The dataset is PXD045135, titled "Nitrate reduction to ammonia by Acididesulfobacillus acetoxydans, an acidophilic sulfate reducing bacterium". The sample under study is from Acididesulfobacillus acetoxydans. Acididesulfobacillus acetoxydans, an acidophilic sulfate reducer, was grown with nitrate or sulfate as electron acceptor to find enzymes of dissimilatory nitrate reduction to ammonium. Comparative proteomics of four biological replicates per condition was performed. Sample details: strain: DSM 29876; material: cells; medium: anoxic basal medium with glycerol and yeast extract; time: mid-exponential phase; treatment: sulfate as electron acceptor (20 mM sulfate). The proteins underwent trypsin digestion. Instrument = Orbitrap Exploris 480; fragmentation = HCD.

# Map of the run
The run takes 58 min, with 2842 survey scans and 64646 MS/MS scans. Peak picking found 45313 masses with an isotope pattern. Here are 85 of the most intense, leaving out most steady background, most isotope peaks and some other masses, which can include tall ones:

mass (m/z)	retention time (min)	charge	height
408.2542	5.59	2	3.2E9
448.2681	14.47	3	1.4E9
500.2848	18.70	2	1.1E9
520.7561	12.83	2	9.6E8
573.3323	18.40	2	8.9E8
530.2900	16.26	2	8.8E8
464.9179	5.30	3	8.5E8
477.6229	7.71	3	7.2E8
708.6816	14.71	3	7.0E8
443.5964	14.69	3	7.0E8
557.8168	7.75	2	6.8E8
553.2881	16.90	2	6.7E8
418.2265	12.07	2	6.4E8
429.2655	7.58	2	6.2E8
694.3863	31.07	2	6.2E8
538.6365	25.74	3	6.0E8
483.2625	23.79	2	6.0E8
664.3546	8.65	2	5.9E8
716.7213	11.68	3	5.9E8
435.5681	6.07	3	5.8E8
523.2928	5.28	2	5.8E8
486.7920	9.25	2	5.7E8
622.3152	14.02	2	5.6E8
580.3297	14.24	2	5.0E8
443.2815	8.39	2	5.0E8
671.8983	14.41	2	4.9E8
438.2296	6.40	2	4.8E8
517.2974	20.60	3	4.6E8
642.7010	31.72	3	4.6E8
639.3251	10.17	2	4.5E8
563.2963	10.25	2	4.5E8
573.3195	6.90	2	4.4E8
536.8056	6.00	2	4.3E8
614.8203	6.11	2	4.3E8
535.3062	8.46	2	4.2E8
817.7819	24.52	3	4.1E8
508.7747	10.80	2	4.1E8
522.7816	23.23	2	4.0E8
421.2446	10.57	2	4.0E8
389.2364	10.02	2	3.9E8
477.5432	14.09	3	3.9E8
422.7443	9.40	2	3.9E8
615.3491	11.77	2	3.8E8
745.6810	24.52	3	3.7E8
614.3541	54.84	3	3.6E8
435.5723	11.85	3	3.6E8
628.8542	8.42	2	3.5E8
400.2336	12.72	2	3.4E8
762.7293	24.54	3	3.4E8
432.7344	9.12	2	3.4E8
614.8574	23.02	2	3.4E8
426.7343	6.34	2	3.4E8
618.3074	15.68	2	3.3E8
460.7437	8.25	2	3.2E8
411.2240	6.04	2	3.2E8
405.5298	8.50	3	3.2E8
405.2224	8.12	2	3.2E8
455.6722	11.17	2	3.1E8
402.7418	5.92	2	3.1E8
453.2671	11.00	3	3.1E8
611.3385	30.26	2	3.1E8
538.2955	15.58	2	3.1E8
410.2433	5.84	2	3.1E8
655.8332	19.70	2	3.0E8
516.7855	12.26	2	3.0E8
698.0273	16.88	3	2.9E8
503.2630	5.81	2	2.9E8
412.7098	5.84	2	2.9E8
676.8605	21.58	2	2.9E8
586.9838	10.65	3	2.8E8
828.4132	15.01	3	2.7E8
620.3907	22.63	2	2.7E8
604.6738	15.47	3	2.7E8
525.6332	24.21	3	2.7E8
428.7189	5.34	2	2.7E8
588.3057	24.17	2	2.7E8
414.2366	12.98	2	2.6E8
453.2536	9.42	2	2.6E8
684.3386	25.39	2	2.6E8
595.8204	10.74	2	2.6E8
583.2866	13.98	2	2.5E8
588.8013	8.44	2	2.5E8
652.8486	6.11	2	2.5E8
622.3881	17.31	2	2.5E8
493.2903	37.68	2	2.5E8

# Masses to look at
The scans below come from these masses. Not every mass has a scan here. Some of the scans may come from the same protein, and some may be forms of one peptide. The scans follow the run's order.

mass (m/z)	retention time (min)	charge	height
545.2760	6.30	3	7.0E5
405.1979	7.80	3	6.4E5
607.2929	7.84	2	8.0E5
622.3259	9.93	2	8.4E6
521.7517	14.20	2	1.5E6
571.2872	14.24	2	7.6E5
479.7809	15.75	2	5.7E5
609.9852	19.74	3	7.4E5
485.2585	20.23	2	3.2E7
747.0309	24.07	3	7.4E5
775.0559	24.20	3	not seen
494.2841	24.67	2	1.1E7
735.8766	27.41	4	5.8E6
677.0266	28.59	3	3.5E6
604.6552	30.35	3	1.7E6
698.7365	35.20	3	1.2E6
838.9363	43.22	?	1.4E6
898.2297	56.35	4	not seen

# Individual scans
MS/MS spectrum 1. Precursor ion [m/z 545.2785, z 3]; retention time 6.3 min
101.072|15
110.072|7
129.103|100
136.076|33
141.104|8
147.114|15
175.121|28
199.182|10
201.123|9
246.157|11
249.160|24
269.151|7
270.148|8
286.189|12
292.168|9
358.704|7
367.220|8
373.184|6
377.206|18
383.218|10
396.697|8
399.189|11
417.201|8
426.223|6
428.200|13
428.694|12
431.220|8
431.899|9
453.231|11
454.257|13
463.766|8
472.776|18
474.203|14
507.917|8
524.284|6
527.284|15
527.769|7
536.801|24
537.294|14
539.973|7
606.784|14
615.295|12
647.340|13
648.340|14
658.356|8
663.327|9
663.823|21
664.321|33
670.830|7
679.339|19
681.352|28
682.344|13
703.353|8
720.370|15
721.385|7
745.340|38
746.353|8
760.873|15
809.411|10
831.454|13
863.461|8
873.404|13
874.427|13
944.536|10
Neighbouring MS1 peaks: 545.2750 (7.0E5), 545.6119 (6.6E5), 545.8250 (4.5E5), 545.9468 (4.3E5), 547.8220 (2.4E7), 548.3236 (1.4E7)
Peak identities: 175.121 -> y1 +R | 246.157 -> y2 +A | 383.218 -> y3 +H | 454.257 -> y4 +A | 745.340 -> y7 +GSM[+15.9949] | 373.184 -> y7++ | 873.404 -> y8 +Q | 615.295 -> y11++ +QDI | 679.339 -> y12++ +K | 453.231 -> y12+++ | 760.873 -> y13++ +Y | 648.340 -> b5 | 537.294 -> y5-CH4SO | 681.352 -> y7-CH4SO | 809.411 -> y8-CH4SO | 428.200 -> y8-H2O++ | 428.694 -> y8-NH3++ | 606.784 -> y11-NH3++ | 647.340 -> y12-CH4SO++ | 670.830 -> y12-NH3++ | 249.160 -> a2 | 101.072 -> imm(Q) | 110.072 -> imm(H) | 136.076 -> imm(Y)
Proposed sequence: LYKQDIQGSM[+15.9949]AHAR 0.99
Source protein: Argininosuccinate lyase (argH, A0A8S0WM05)

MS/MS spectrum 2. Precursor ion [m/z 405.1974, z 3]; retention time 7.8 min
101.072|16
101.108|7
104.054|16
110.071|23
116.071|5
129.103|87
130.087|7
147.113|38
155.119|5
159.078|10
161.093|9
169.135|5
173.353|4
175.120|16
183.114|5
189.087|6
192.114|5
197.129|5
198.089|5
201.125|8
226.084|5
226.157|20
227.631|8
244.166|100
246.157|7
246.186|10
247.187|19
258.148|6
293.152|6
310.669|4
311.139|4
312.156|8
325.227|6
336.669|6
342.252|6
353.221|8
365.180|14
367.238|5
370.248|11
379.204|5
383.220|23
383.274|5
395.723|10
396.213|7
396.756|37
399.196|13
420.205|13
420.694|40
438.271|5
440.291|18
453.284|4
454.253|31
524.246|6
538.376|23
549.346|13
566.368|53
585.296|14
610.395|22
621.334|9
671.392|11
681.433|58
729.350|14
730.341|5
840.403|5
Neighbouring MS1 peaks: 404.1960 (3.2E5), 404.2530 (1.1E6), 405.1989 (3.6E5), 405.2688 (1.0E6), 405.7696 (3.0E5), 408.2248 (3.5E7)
Compared with scan 1, the neutral mass is about 420.24 Da lighter. Shared peaks include that scan's y1, y2, y3 and y4.
Peak identities: 175.120 -> y1 +R | 246.157 -> y2 +A | 383.220 -> y3 +H | 192.114 -> y3++ | 454.253 -> y4 +A | 227.631 -> y4++ | 585.296 -> y5 +M | 293.152 -> y5++ | 336.669 -> y6++ +S | 729.350 -> y7 +G | 365.180 -> y7++ | 420.205 -> y8-H2O++ | 420.694 -> y8-NH3++ | 226.084 -> b2-H2O | 524.246 -> b5-H2O | 101.072 -> a1 | 399.196 -> parent-H2O+++ | 104.054 -> imm(M) | 110.071 -> imm(H)
Proposed sequence: QDIQGSMAHAR 0.99
Source protein: Argininosuccinate lyase (argH, A0A8S0WM05)
Further peaks fit a co-eluting peptide: KAGIPVPK (2+), giving 147.113 -> y1 | 244.166 -> y2 | 370.248 -> b4 | 440.291 -> y4 | 566.368 -> b6 | 610.395 -> y6 | 681.433 -> y7

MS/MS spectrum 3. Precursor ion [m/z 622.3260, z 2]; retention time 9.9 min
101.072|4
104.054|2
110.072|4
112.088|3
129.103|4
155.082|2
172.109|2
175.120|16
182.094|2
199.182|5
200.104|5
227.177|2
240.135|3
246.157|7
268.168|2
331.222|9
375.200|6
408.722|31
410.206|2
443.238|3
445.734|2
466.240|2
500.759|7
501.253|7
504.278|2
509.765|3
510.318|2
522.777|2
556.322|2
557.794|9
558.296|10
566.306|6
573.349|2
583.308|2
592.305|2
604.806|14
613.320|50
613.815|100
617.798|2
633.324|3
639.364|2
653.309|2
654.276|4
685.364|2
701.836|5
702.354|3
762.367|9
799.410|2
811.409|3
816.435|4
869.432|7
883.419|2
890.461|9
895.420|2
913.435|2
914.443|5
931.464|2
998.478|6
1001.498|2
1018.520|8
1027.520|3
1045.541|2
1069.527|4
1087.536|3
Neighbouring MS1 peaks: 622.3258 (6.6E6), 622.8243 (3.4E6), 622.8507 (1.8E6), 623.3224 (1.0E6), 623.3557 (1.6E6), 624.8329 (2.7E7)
Peak identities: 175.120 -> y1 +R | 331.222 -> y2 +R | 573.349 -> y4 +IE | 816.435 -> y6 +NE | 408.722 -> y6++ | 931.464 -> y7 +D | 466.240 -> y7++ | 522.777 -> y8++ +I | 558.296 -> y9++ +A | 200.104 -> b2 +QA | 913.435 -> b8 | 1069.527 -> b9 +R | 443.238 -> y3-NH3 | 556.322 -> y4-NH3 | 685.364 -> y5-NH3 | 799.410 -> y6-NH3 | 914.443 -> y7-NH3 | 1027.520 -> y8-NH3 | 182.094 -> b2-H2O | 410.206 -> b4-H2O | 654.276 -> b6-NH3 | 895.420 -> b8-H2O | 101.072 -> a1 | 172.109 -> a2 | 613.320 -> parent-H2O++ | 613.815 -> parent-NH3++ | 112.088 -> imm(R-NH3)
Proposed sequence: QAIDNEIERR 0.99
Source protein: Anti-sigma F factor antagonist (DEACI_2548, A0A8S0WPQ1)
Further peaks fit a co-eluting peptide: LLQKEETLDR (2+), giving 227.177 -> b2 | 504.278 -> y4 | 633.324 -> y5 | 762.367 -> y6 | 890.461 -> y7 | 1018.520 -> y8

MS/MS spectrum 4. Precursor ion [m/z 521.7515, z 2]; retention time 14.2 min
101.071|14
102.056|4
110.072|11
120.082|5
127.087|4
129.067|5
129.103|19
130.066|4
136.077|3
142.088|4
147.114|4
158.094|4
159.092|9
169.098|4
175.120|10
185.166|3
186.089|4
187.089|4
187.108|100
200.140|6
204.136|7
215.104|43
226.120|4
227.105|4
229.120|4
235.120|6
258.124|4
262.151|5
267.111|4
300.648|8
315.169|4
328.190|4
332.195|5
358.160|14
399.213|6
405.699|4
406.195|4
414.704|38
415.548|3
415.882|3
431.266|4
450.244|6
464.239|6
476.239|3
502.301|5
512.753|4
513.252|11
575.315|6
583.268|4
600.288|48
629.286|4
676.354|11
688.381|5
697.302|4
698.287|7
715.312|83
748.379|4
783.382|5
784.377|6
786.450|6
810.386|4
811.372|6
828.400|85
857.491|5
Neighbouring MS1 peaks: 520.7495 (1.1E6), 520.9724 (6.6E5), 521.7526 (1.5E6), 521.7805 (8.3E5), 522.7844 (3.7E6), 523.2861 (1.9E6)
Peak identities: 175.120 -> y1 +R | 262.151 -> y2 +S | 399.213 -> y3 +H | 513.252 -> y4 +N | 600.288 -> y5 +S | 300.648 -> y5++ | 715.312 -> y6 +D | 358.160 -> y6++ | 828.400 -> y7 +L | 414.704 -> y7++ | 464.239 -> y8++ +V | 215.104 -> b2 +DV | 328.190 -> b3 +L | 158.094 -> y1-NH3 | 583.268 -> y5-NH3 | 697.302 -> y6-H2O | 698.287 -> y6-NH3 | 810.386 -> y7-H2O | 811.372 -> y7-NH3 | 405.699 -> y7-H2O++ | 406.195 -> y7-NH3++ | 187.108 -> a2 | 512.753 -> parent-H2O++ | 229.120 -> internal-LD | 110.072 -> imm(H)
Proposed sequence: DVLDSNHSR 0.99
Source protein: Alcohol dehydrogenase (DEACI_1273, A0A8S0X475)

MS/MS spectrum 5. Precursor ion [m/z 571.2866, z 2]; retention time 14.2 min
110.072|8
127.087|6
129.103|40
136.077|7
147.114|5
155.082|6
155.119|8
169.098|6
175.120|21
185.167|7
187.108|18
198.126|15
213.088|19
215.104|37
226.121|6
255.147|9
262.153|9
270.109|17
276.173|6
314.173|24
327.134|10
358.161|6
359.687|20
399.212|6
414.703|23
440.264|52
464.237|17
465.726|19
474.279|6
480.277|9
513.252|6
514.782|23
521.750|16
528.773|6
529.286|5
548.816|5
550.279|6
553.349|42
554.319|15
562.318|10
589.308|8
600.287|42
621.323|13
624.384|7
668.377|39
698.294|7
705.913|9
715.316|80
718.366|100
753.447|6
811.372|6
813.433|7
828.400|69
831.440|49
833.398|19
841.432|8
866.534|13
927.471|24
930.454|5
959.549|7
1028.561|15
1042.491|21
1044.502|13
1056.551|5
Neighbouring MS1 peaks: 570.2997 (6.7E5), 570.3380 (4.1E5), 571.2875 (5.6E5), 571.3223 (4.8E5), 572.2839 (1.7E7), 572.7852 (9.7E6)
Against scan 4, the neutral mass is about 99.07 Da heavier. The peaks in common include that scan's y3, y4, y5, y6, y6++, y7, y7++ and y8++. Moved by the same mass: scan 4's b2 to 314.173 (b3 here).
Peak identities: 175.120 -> y1 +R | 262.153 -> y2 +S | 399.212 -> y3 +H | 513.252 -> y4 +N | 600.287 -> y5 +S | 715.316 -> y6 +D | 358.161 -> y6++ | 828.400 -> y7 +L | 414.703 -> y7++ | 927.471 -> y8 +V | 464.237 -> y8++ | 1042.491 -> y9 +D | 521.750 -> y9++ | 215.104 -> b2 +VD | 314.173 -> b3 +V | 698.294 -> y6-NH3 | 811.372 -> y7-NH3 | 187.108 -> a2 | 110.072 -> imm(H)
Proposed sequence: VDVLDSNHSR 0.99
Source protein: Alcohol dehydrogenase (DEACI_1273, A0A8S0X475)

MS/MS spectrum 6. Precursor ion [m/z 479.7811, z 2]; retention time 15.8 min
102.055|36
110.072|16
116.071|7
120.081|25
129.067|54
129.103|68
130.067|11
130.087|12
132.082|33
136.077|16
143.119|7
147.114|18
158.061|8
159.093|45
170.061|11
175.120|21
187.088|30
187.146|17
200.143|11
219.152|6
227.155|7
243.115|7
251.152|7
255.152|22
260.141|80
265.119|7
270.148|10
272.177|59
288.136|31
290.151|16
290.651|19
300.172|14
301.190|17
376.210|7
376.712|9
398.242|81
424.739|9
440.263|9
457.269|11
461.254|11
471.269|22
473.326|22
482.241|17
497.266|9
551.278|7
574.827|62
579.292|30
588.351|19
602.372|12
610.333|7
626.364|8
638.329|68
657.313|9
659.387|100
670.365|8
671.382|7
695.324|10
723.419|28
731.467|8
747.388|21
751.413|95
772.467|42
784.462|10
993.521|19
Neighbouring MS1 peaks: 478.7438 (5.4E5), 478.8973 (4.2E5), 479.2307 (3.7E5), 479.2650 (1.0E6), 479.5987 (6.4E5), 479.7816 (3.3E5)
Peak identities: 147.114 -> y1 +K | 473.326 -> y4 +GRL | 588.351 -> y5 +D | 659.387 -> y6 +A | 772.467 -> y7 +L | 300.172 -> b2 +WL | 129.103 -> y1-H2O | 130.087 -> y1-NH3 | 272.177 -> a2 | 471.269 -> parent-NH3++ | 159.093 -> imm(W)
Proposed sequence: WLADGRLK 0.99
Source protein: 1-acylglycerophosphocholine O-acyltransferase (DEACI_0621, A0A8S0XB35)

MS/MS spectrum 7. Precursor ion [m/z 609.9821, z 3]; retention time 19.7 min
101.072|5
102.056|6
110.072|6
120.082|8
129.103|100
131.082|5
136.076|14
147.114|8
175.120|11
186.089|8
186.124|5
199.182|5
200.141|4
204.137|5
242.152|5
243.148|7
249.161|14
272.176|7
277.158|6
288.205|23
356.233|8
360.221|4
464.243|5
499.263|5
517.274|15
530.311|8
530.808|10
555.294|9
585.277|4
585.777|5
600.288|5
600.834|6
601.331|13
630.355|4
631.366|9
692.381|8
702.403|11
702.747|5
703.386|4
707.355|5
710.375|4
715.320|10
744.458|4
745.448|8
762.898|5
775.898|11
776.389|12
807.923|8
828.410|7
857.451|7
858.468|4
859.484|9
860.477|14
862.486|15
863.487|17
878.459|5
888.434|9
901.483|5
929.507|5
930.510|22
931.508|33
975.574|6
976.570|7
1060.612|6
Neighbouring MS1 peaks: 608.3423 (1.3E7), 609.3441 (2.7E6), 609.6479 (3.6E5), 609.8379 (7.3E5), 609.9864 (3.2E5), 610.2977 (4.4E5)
Compared with scan 5, this peptide measures about 686.37 Da heavier. The peaks in common include that scan's y1, y5, y6, y7 and y8++. Shifted by that mass: that scan's b2 to 901.483 (b9 here).
Peak identities: 175.120 -> y1 +R | 600.288 -> y5 | 715.320 -> y6 +D | 828.410 -> y7 +L | 464.243 -> y8++ +V | 242.152 -> b3 +AGL | 901.483 -> b9 | 101.072 -> a2 | 110.072 -> imm(H)
Proposed sequence: AGLLGKM[+15.9949]VDVLDSNHSR 0.90
Source protein: Alcohol dehydrogenase (DEACI_1273, A0A8S0X475)
Further peaks fit a co-eluting peptide: GGKIGLFGGAGVGK (2+), giving 147.114 -> y1 | 204.137 -> y2 | 243.148 -> b3 | 356.233 -> b4 | 692.381 -> y8 | 862.486 -> y10 | 975.574 -> y11

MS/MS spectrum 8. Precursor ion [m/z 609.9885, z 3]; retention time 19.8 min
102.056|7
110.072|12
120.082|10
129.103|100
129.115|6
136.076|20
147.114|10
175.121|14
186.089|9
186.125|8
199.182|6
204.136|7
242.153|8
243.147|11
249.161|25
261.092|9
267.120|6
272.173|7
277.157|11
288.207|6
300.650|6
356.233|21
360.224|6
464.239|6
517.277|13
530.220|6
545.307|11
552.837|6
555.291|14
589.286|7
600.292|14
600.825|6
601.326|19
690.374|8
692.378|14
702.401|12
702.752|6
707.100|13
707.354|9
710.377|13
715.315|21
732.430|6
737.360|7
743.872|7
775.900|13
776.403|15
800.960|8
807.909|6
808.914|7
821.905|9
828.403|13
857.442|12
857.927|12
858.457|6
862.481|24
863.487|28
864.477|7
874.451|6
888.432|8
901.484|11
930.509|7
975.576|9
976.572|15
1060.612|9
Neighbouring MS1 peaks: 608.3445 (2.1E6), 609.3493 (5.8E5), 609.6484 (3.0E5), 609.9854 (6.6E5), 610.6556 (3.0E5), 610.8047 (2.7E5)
The same precursor as scan 7 and at about the same time. Recurring here: scan 7's b3, b9, y1, y5, y6, y7 and y8++.
Peak identities: 175.121 -> y1 +R | 600.292 -> y5 | 300.650 -> y5++ | 715.315 -> y6 +D | 828.403 -> y7 +L | 464.239 -> y8++ +V | 737.360 -> y13++ | 242.153 -> b3 +AGL | 901.484 -> b9 | 110.072 -> imm(H) | 129.115 -> imm(R)
Proposed sequence: AGLLGKM[+15.9949]VDVLDSNHSR 0.90
Source protein: Alcohol dehydrogenase (DEACI_1273, A0A8S0X475)
Further peaks fit a co-eluting peptide: GGKIGLFGGAGVGK (2+), giving 147.114 -> y1 | 204.136 -> y2 | 243.147 -> b3 | 356.233 -> b4 | 545.307 -> y7 | 692.378 -> y8 | 862.481 -> y10 | 975.576 -> y11

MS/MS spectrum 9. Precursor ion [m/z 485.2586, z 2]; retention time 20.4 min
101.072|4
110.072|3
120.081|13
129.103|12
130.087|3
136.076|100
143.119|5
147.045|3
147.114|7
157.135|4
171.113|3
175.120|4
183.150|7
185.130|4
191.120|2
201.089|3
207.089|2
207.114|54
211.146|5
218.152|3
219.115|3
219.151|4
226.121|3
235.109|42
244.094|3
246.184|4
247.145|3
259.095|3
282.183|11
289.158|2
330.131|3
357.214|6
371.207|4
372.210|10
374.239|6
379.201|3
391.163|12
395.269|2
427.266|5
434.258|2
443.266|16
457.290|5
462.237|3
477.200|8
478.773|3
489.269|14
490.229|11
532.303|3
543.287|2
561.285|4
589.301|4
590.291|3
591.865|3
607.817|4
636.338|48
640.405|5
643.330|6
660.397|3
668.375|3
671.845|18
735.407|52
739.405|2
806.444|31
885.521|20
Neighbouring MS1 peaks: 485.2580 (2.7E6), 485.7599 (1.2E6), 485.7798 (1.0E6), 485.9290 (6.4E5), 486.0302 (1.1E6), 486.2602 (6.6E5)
Peak identities: 147.114 -> y1 +K | 246.184 -> y2 +V | 374.239 -> y3 +Q | 489.269 -> y4 +D | 636.338 -> y5 +F | 735.407 -> y6 +V | 806.444 -> y7 +A | 235.109 -> b2 +YA | 129.103 -> y1-H2O | 130.087 -> y1-NH3 | 357.214 -> y3-NH3 | 207.114 -> a2 | 143.119 -> internal-AV-CO | 171.113 -> internal-AV | 219.151 -> internal-VF-CO | 244.094 -> internal-DQ | 247.145 -> internal-VF | 391.163 -> internal-FDQ | 490.229 -> internal-VFDQ | 101.072 -> imm(Q) | 120.081 -> imm(F) | 136.076 -> imm(Y)
Proposed sequence: YAVFDQVK 0.99
Source protein: Alcohol dehydrogenase (DEACI_1273, A0A8S0X475)

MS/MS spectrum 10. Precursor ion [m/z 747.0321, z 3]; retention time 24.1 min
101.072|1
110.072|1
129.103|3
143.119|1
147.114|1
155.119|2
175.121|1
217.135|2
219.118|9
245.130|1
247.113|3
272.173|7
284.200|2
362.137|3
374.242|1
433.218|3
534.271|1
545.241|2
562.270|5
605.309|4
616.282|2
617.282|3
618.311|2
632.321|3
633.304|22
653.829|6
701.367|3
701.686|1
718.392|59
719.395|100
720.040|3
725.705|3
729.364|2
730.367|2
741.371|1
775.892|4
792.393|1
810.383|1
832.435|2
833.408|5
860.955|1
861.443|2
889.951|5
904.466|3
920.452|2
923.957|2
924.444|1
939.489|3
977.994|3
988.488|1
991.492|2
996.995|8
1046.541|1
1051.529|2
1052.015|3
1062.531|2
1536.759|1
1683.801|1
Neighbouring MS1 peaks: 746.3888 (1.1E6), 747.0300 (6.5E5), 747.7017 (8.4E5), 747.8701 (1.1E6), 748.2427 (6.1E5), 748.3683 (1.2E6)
Peak identities: 147.114 -> y1 +K | 374.242 -> y3 +QV | 775.892 -> y13++ | 833.408 -> y14++ +D | 889.951 -> y15++ +L | 939.489 -> y16++ +V | 996.995 -> y17++ +D | 1046.541 -> y18++ +V | 247.113 -> b2 +M[+15.9949]V | 362.137 -> b3 +D | 129.103 -> y1-H2O | 718.392 -> y6-NH3 | 988.488 -> y17-NH3++ | 924.444 -> b16-H2O++ | 219.118 -> a2 | 725.705 -> parent-CH4SO+++ | 741.371 -> parent-NH3+++ | 101.072 -> imm(Q) | 110.072 -> imm(H)
Proposed sequence: M[+15.9949]VDVLDSNHSRYAVFDQVK 0.90
Source protein: Alcohol dehydrogenase (DEACI_1273, A0A8S0X475)

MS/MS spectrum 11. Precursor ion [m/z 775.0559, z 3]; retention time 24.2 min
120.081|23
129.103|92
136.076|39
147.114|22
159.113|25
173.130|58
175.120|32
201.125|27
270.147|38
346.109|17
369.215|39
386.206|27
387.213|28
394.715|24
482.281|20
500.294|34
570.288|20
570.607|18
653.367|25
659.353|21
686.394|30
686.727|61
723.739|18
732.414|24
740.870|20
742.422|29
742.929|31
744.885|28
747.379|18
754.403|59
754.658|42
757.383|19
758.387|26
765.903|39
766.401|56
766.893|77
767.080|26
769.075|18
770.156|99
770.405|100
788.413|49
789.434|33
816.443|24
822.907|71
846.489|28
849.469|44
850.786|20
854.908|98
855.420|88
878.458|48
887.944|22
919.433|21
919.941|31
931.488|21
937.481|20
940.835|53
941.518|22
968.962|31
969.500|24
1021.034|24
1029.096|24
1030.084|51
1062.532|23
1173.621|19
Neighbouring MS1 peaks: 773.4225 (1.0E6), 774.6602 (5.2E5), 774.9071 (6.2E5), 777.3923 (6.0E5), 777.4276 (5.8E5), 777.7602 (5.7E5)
Peak identities: 175.120 -> y1 +R | 1062.532 -> y9 | 740.870 -> y13++ | 854.908 -> y15++ +PM | 919.433 -> y16++ +E | 968.962 -> y17++ +V | 201.125 -> b2 +SL | 822.907 -> y15-CH4SO++ | 270.147 -> b3-H2O | 369.215 -> b4-H2O | 173.130 -> a2 | 919.941 -> y16++ isotope
Proposed sequence: SLSVVEPMLGTM[+15.9949]QVDKQAM[+15.9949]AR 0.80; SLSVVEPM[+15.9949]LGTMQVDKQAM[+15.9949]AR 0.10
Source protein: Argininosuccinate lyase (argH, A0A8S0WM05)

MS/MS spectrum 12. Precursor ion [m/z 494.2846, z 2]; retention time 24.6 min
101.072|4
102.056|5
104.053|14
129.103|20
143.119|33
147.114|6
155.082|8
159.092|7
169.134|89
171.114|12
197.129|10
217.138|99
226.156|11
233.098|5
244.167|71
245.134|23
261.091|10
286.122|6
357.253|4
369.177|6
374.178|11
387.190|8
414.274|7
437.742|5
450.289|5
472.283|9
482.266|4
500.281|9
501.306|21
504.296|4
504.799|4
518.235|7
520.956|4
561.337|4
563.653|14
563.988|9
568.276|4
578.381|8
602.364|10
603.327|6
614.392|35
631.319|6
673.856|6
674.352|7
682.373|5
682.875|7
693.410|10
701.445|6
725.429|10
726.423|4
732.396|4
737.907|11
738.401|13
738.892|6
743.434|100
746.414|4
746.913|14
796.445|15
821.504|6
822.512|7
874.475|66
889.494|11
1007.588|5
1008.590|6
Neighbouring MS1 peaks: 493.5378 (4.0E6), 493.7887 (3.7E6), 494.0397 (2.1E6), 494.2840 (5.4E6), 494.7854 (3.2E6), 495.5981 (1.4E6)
Peak identities: 147.114 -> y1 +K | 244.167 -> y2 +P | 357.253 -> y3 +L | 414.274 -> y4 +G | 501.306 -> y5 +S | 614.392 -> y6 +L | 743.434 -> y7 +E | 874.475 -> y8 +M | 437.742 -> y8++ | 245.134 -> b2 +IM | 374.178 -> b3 +E | 631.319 -> b6 +LSG | 129.103 -> y1-H2O | 226.156 -> y2-H2O | 725.429 -> y7-H2O | 217.138 -> a2 | 233.098 -> internal-ME-CO | 261.091 -> internal-ME | 387.190 -> internal-ELSG | 102.056 -> imm(E) | 104.053 -> imm(M)
Proposed sequence: IMELSGLPK 0.99
Source protein: Anti-sigma F factor antagonist (DEACI_2548, A0A8S0WPQ1)
Further peaks fit a co-eluting peptide: GLLPVQNELWKDKFRK (4+), giving 171.114 -> b2 | 450.289 -> y3 | 578.381 -> y4 | 693.410 -> y5 | 821.504 -> y6 | 1007.588 -> y7

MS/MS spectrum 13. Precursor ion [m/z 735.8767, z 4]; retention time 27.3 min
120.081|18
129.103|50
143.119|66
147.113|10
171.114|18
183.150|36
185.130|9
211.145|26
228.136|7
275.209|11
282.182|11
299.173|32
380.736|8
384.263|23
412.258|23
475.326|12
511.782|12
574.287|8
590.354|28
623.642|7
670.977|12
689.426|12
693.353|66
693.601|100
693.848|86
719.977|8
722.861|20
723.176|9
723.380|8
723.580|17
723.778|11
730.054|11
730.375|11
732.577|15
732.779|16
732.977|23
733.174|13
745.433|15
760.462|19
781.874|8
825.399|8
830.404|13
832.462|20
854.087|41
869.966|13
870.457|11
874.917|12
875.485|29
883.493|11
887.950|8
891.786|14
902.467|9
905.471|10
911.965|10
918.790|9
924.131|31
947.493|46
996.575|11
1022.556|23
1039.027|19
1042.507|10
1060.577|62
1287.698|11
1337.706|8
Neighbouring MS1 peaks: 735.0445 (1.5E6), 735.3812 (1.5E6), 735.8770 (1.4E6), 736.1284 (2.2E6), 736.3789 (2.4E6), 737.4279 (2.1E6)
Peak identities: 147.113 -> y1 +K | 275.209 -> y2 +K | 475.326 -> y4 +TV | 590.354 -> y5 +D | 689.426 -> y6 +V | 760.462 -> y7 +A | 380.736 -> y7++ | 875.485 -> y8 +D | 1022.556 -> y9 +F | 511.782 -> y9++ | 1337.706 -> y12 +ESV | 1042.507 -> y18++ | 830.404 -> y21+++ +YNK | 854.087 -> y22+++ +A | 891.786 -> y23+++ +L | 924.131 -> y24+++ +P | 693.353 -> y24++++ | 171.114 -> b2 +GL | 129.103 -> y1-H2O | 143.119 -> a2 | 282.182 -> internal-PLA | 120.081 -> imm(F) | 693.601 -> y24++++ isotope | 693.848 -> y24++++ 2nd isotope
Proposed sequence: GLPLAYNKDMQEDKESVFDAVDTVKK 0.99
Source protein: Argininosuccinate lyase (argH, A0A8S0WM05)
Further peaks fit a co-eluting peptide: LAGGIIDSPVLM[+15.9949]AAK (2+), giving 185.130 -> b2 | 299.173 -> b4 | 412.258 -> b5 | 745.433 -> y7 | 832.462 -> y8 | 947.493 -> y9 | 1060.577 -> y10 | 1287.698 -> y13

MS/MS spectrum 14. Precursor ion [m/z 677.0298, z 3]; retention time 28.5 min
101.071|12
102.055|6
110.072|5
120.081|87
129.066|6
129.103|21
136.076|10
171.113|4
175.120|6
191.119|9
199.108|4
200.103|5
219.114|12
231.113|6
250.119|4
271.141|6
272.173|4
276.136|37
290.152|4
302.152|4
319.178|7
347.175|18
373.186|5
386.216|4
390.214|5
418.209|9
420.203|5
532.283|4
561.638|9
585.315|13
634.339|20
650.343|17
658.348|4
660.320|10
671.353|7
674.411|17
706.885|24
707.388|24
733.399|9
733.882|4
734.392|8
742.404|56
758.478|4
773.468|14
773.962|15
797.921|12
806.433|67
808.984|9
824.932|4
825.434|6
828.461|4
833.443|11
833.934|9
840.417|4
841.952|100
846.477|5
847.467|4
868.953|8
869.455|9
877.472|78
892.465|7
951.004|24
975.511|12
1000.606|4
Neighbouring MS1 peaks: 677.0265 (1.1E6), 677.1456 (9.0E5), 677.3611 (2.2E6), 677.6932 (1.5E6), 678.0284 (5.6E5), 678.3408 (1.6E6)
Peak identities: 175.120 -> y1 +R | 272.173 -> y2 +P | 386.216 -> y3 +N | 650.343 -> y9++ | 706.885 -> y10++ +L | 742.404 -> y11++ +A | 806.433 -> y12++ +Q | 841.952 -> y13++ +A | 877.472 -> y14++ +A | 585.315 -> y14+++ | 951.004 -> y15++ +F | 634.339 -> y15+++ | 129.066 -> b2 +GA | 276.136 -> b3 +F | 347.175 -> b4 +A | 418.209 -> b5 +A | 840.417 -> y6-NH3 | 733.399 -> y11-H2O++ | 797.921 -> y12-NH3++ | 833.443 -> y13-NH3++ | 868.953 -> y14-NH3++ | 101.071 -> a2 | 319.178 -> a4 | 390.214 -> a5 | 191.119 -> internal-AF-CO | 200.103 -> internal-AQ | 219.114 -> internal-AF | 271.141 -> internal-AAQ | 290.152 -> internal-AFA | 102.055 -> imm(E) | 120.081 -> imm(F) | 707.388 -> y10++ isotope | 869.455 -> y14-NH3++ isotope
Proposed sequence: GAFAAQALWQKWRENPR 0.99
Source protein: 1-acylglycerophosphocholine O-acyltransferase (DEACI_0621, A0A8S0XB35)

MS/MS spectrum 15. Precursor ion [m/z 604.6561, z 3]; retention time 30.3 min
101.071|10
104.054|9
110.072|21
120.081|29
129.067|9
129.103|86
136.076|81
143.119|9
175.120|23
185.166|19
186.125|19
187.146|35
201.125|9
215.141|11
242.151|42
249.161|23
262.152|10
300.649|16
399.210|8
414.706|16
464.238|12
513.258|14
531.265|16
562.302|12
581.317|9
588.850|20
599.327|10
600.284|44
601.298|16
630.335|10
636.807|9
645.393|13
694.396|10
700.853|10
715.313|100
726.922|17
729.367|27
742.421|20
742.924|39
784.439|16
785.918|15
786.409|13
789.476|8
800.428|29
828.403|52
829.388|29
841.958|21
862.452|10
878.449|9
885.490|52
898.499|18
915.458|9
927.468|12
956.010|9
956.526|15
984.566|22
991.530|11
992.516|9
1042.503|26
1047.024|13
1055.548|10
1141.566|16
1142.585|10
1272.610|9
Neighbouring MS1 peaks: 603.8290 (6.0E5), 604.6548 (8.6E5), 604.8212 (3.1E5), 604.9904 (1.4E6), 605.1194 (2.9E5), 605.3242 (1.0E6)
Relative to scan 7, the neutral mass is about 15.98 Da lighter. Shared peaks include scan 7's b3, y1, y5, y6, y7 and y8++. Shifted by that mass: scan 7's b9 to 885.490.
Peak identities: 175.120 -> y1 +R | 262.152 -> y2 +S | 399.210 -> y3 +H | 513.258 -> y4 +N | 600.284 -> y5 +S | 300.649 -> y5++ | 715.313 -> y6 +D | 828.403 -> y7 +L | 414.706 -> y7++ | 927.468 -> y8 +V | 464.238 -> y8++ | 1042.503 -> y9 +D | 1141.566 -> y10 +V | 1272.610 -> y11 +M | 636.807 -> y11++ | 700.853 -> y12++ +K | 729.367 -> y13++ +G | 785.918 -> y14++ +L | 129.067 -> b2 +AG | 242.151 -> b3 +L | 885.490 -> b9 | 984.566 -> b10 +V | 862.452 -> y16-NH3++ | 101.071 -> a2 | 186.125 -> internal-GK | 104.054 -> imm(M) | 110.072 -> imm(H)
Proposed sequence: AGLLGKMVDVLDSNHSR 0.99
Source protein: Alcohol dehydrogenase (DEACI_1273, A0A8S0X475)

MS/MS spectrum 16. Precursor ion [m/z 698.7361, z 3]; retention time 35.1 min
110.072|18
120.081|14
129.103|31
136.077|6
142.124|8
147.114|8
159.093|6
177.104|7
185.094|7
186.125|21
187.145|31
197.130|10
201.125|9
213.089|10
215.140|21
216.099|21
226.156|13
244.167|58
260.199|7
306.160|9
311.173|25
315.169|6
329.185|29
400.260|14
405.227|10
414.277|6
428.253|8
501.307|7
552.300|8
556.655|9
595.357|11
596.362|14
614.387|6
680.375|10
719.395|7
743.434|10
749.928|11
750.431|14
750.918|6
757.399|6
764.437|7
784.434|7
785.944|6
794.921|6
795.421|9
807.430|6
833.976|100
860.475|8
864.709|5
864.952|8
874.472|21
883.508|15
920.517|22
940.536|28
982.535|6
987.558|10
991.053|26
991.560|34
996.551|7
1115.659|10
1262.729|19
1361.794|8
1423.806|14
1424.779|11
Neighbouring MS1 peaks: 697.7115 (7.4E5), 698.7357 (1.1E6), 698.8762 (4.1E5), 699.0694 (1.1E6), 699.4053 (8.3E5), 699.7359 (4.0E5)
Against scan 12, this peptide measures about 1106.63 Da heavier. The peaks in common include scan 12's y1, y2, y4, y5, y6, y7 and y8. Moved by the same mass, divided by the ion's charge: scan 12's y8++ to 991.053 (y18++ here).
Peak identities: 147.114 -> y1 +K | 244.167 -> y2 +P | 414.277 -> y4 +GL | 501.307 -> y5 +S | 614.387 -> y6 +L | 743.434 -> y7 +E | 874.472 -> y8 +M | 987.558 -> y9 +I | 1115.659 -> y10 +K | 1262.729 -> y11 +F | 1361.794 -> y12 +V | 749.928 -> y13++ +H | 833.976 -> y15++ +PA | 883.508 -> y16++ +V | 940.536 -> y17++ +N | 991.053 -> y18++ +T | 215.140 -> b2 +IT | 329.185 -> b3 +N | 428.253 -> b4 +V | 129.103 -> y1-H2O | 226.156 -> y2-H2O | 982.535 -> y18-NH3++ | 197.130 -> b2-H2O | 311.173 -> b3-H2O | 860.475 -> b16-H2O++ | 187.145 -> a2 | 400.260 -> a4 | 201.125 -> internal-LS | 216.099 -> internal-TN | 306.160 -> internal-PAH | 315.169 -> internal-TNV | 405.227 -> internal-VPAH | 110.072 -> imm(H) | 120.081 -> imm(F) | 750.431 -> y13++ isotope | 991.560 -> y18++ isotope
Proposed sequence: ITNVPAHVFKIMELSGLPK 0.99
Source protein: Anti-sigma F factor antagonist (DEACI_2548, A0A8S0WPQ1)

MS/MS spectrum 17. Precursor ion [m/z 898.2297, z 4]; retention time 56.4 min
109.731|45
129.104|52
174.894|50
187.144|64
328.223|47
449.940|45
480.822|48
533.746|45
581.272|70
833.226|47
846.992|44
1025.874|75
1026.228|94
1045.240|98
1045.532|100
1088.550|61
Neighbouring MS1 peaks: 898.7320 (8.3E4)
Peak identities: none
Proposed sequence: unknown

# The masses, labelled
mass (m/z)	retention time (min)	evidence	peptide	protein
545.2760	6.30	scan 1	LYKQDIQGSM[+15.9949]AHAR	argH
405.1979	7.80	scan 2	QDIQGSMAHAR	argH
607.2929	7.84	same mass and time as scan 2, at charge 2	QDIQGSMAHAR	argH
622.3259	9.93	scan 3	QAIDNEIERR	Anti-sigma F factor antagonist (A0A8S0WPQ1)
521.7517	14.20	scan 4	DVLDSNHSR	Alcohol dehydrogenase (A0A8S0X475)
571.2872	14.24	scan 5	VDVLDSNHSR	Alcohol dehydrogenase (A0A8S0X475)
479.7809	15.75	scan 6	WLADGRLK	1-acylglycerophosphocholine O-acyltransferase (A0A8S0XB35)
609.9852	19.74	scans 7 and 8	AGLLGKM[+15.9949]VDVLDSNHSR	Alcohol dehydrogenase (A0A8S0X475)
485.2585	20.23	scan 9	YAVFDQVK	Alcohol dehydrogenase (A0A8S0X475)
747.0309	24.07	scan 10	M[+15.9949]VDVLDSNHSRYAVFDQVK	Alcohol dehydrogenase (A0A8S0X475)
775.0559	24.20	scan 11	SLSVVEPMLGTM[+15.9949]QVDKQAM[+15.9949]AR (site uncertain)	argH
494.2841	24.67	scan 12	IMELSGLPK	Anti-sigma F factor antagonist (A0A8S0WPQ1)
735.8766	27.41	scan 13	GLPLAYNKDMQEDKESVFDAVDTVKK	argH
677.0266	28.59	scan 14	GAFAAQALWQKWRENPR	1-acylglycerophosphocholine O-acyltransferase (A0A8S0XB35)
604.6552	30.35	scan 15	AGLLGKMVDVLDSNHSR	Alcohol dehydrogenase (A0A8S0X475)
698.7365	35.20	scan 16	ITNVPAHVFKIMELSGLPK	Anti-sigma F factor antagonist (A0A8S0WPQ1)
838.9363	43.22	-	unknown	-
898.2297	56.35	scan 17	unknown	-

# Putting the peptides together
- Scans 1, 2, 11 and 13: 4 peptides of Argininosuccinate lyase (argH, A0A8S0WM05). These scans cover residues 29-42 and 311-357 of its 460 residues.
- Scans 3, 12 and 16: 3 peptides of Anti-sigma F factor antagonist (DEACI_2548, A0A8S0WPQ1). These scans cover residues 46-55 and 94-112 of its 131 residues.
- Scans 4, 5, 7, 8, 9, 10 and 15: 5 peptides of Alcohol dehydrogenase (DEACI_1273, A0A8S0X475). These scans cover residues 51-75 of its 392 residues.
- Scans 6 and 14: 2 peptides of 1-acylglycerophosphocholine O-acyltransferase (DEACI_0621, A0A8S0XB35). These scans cover residues 128-135 and 193-209 of its 247 residues.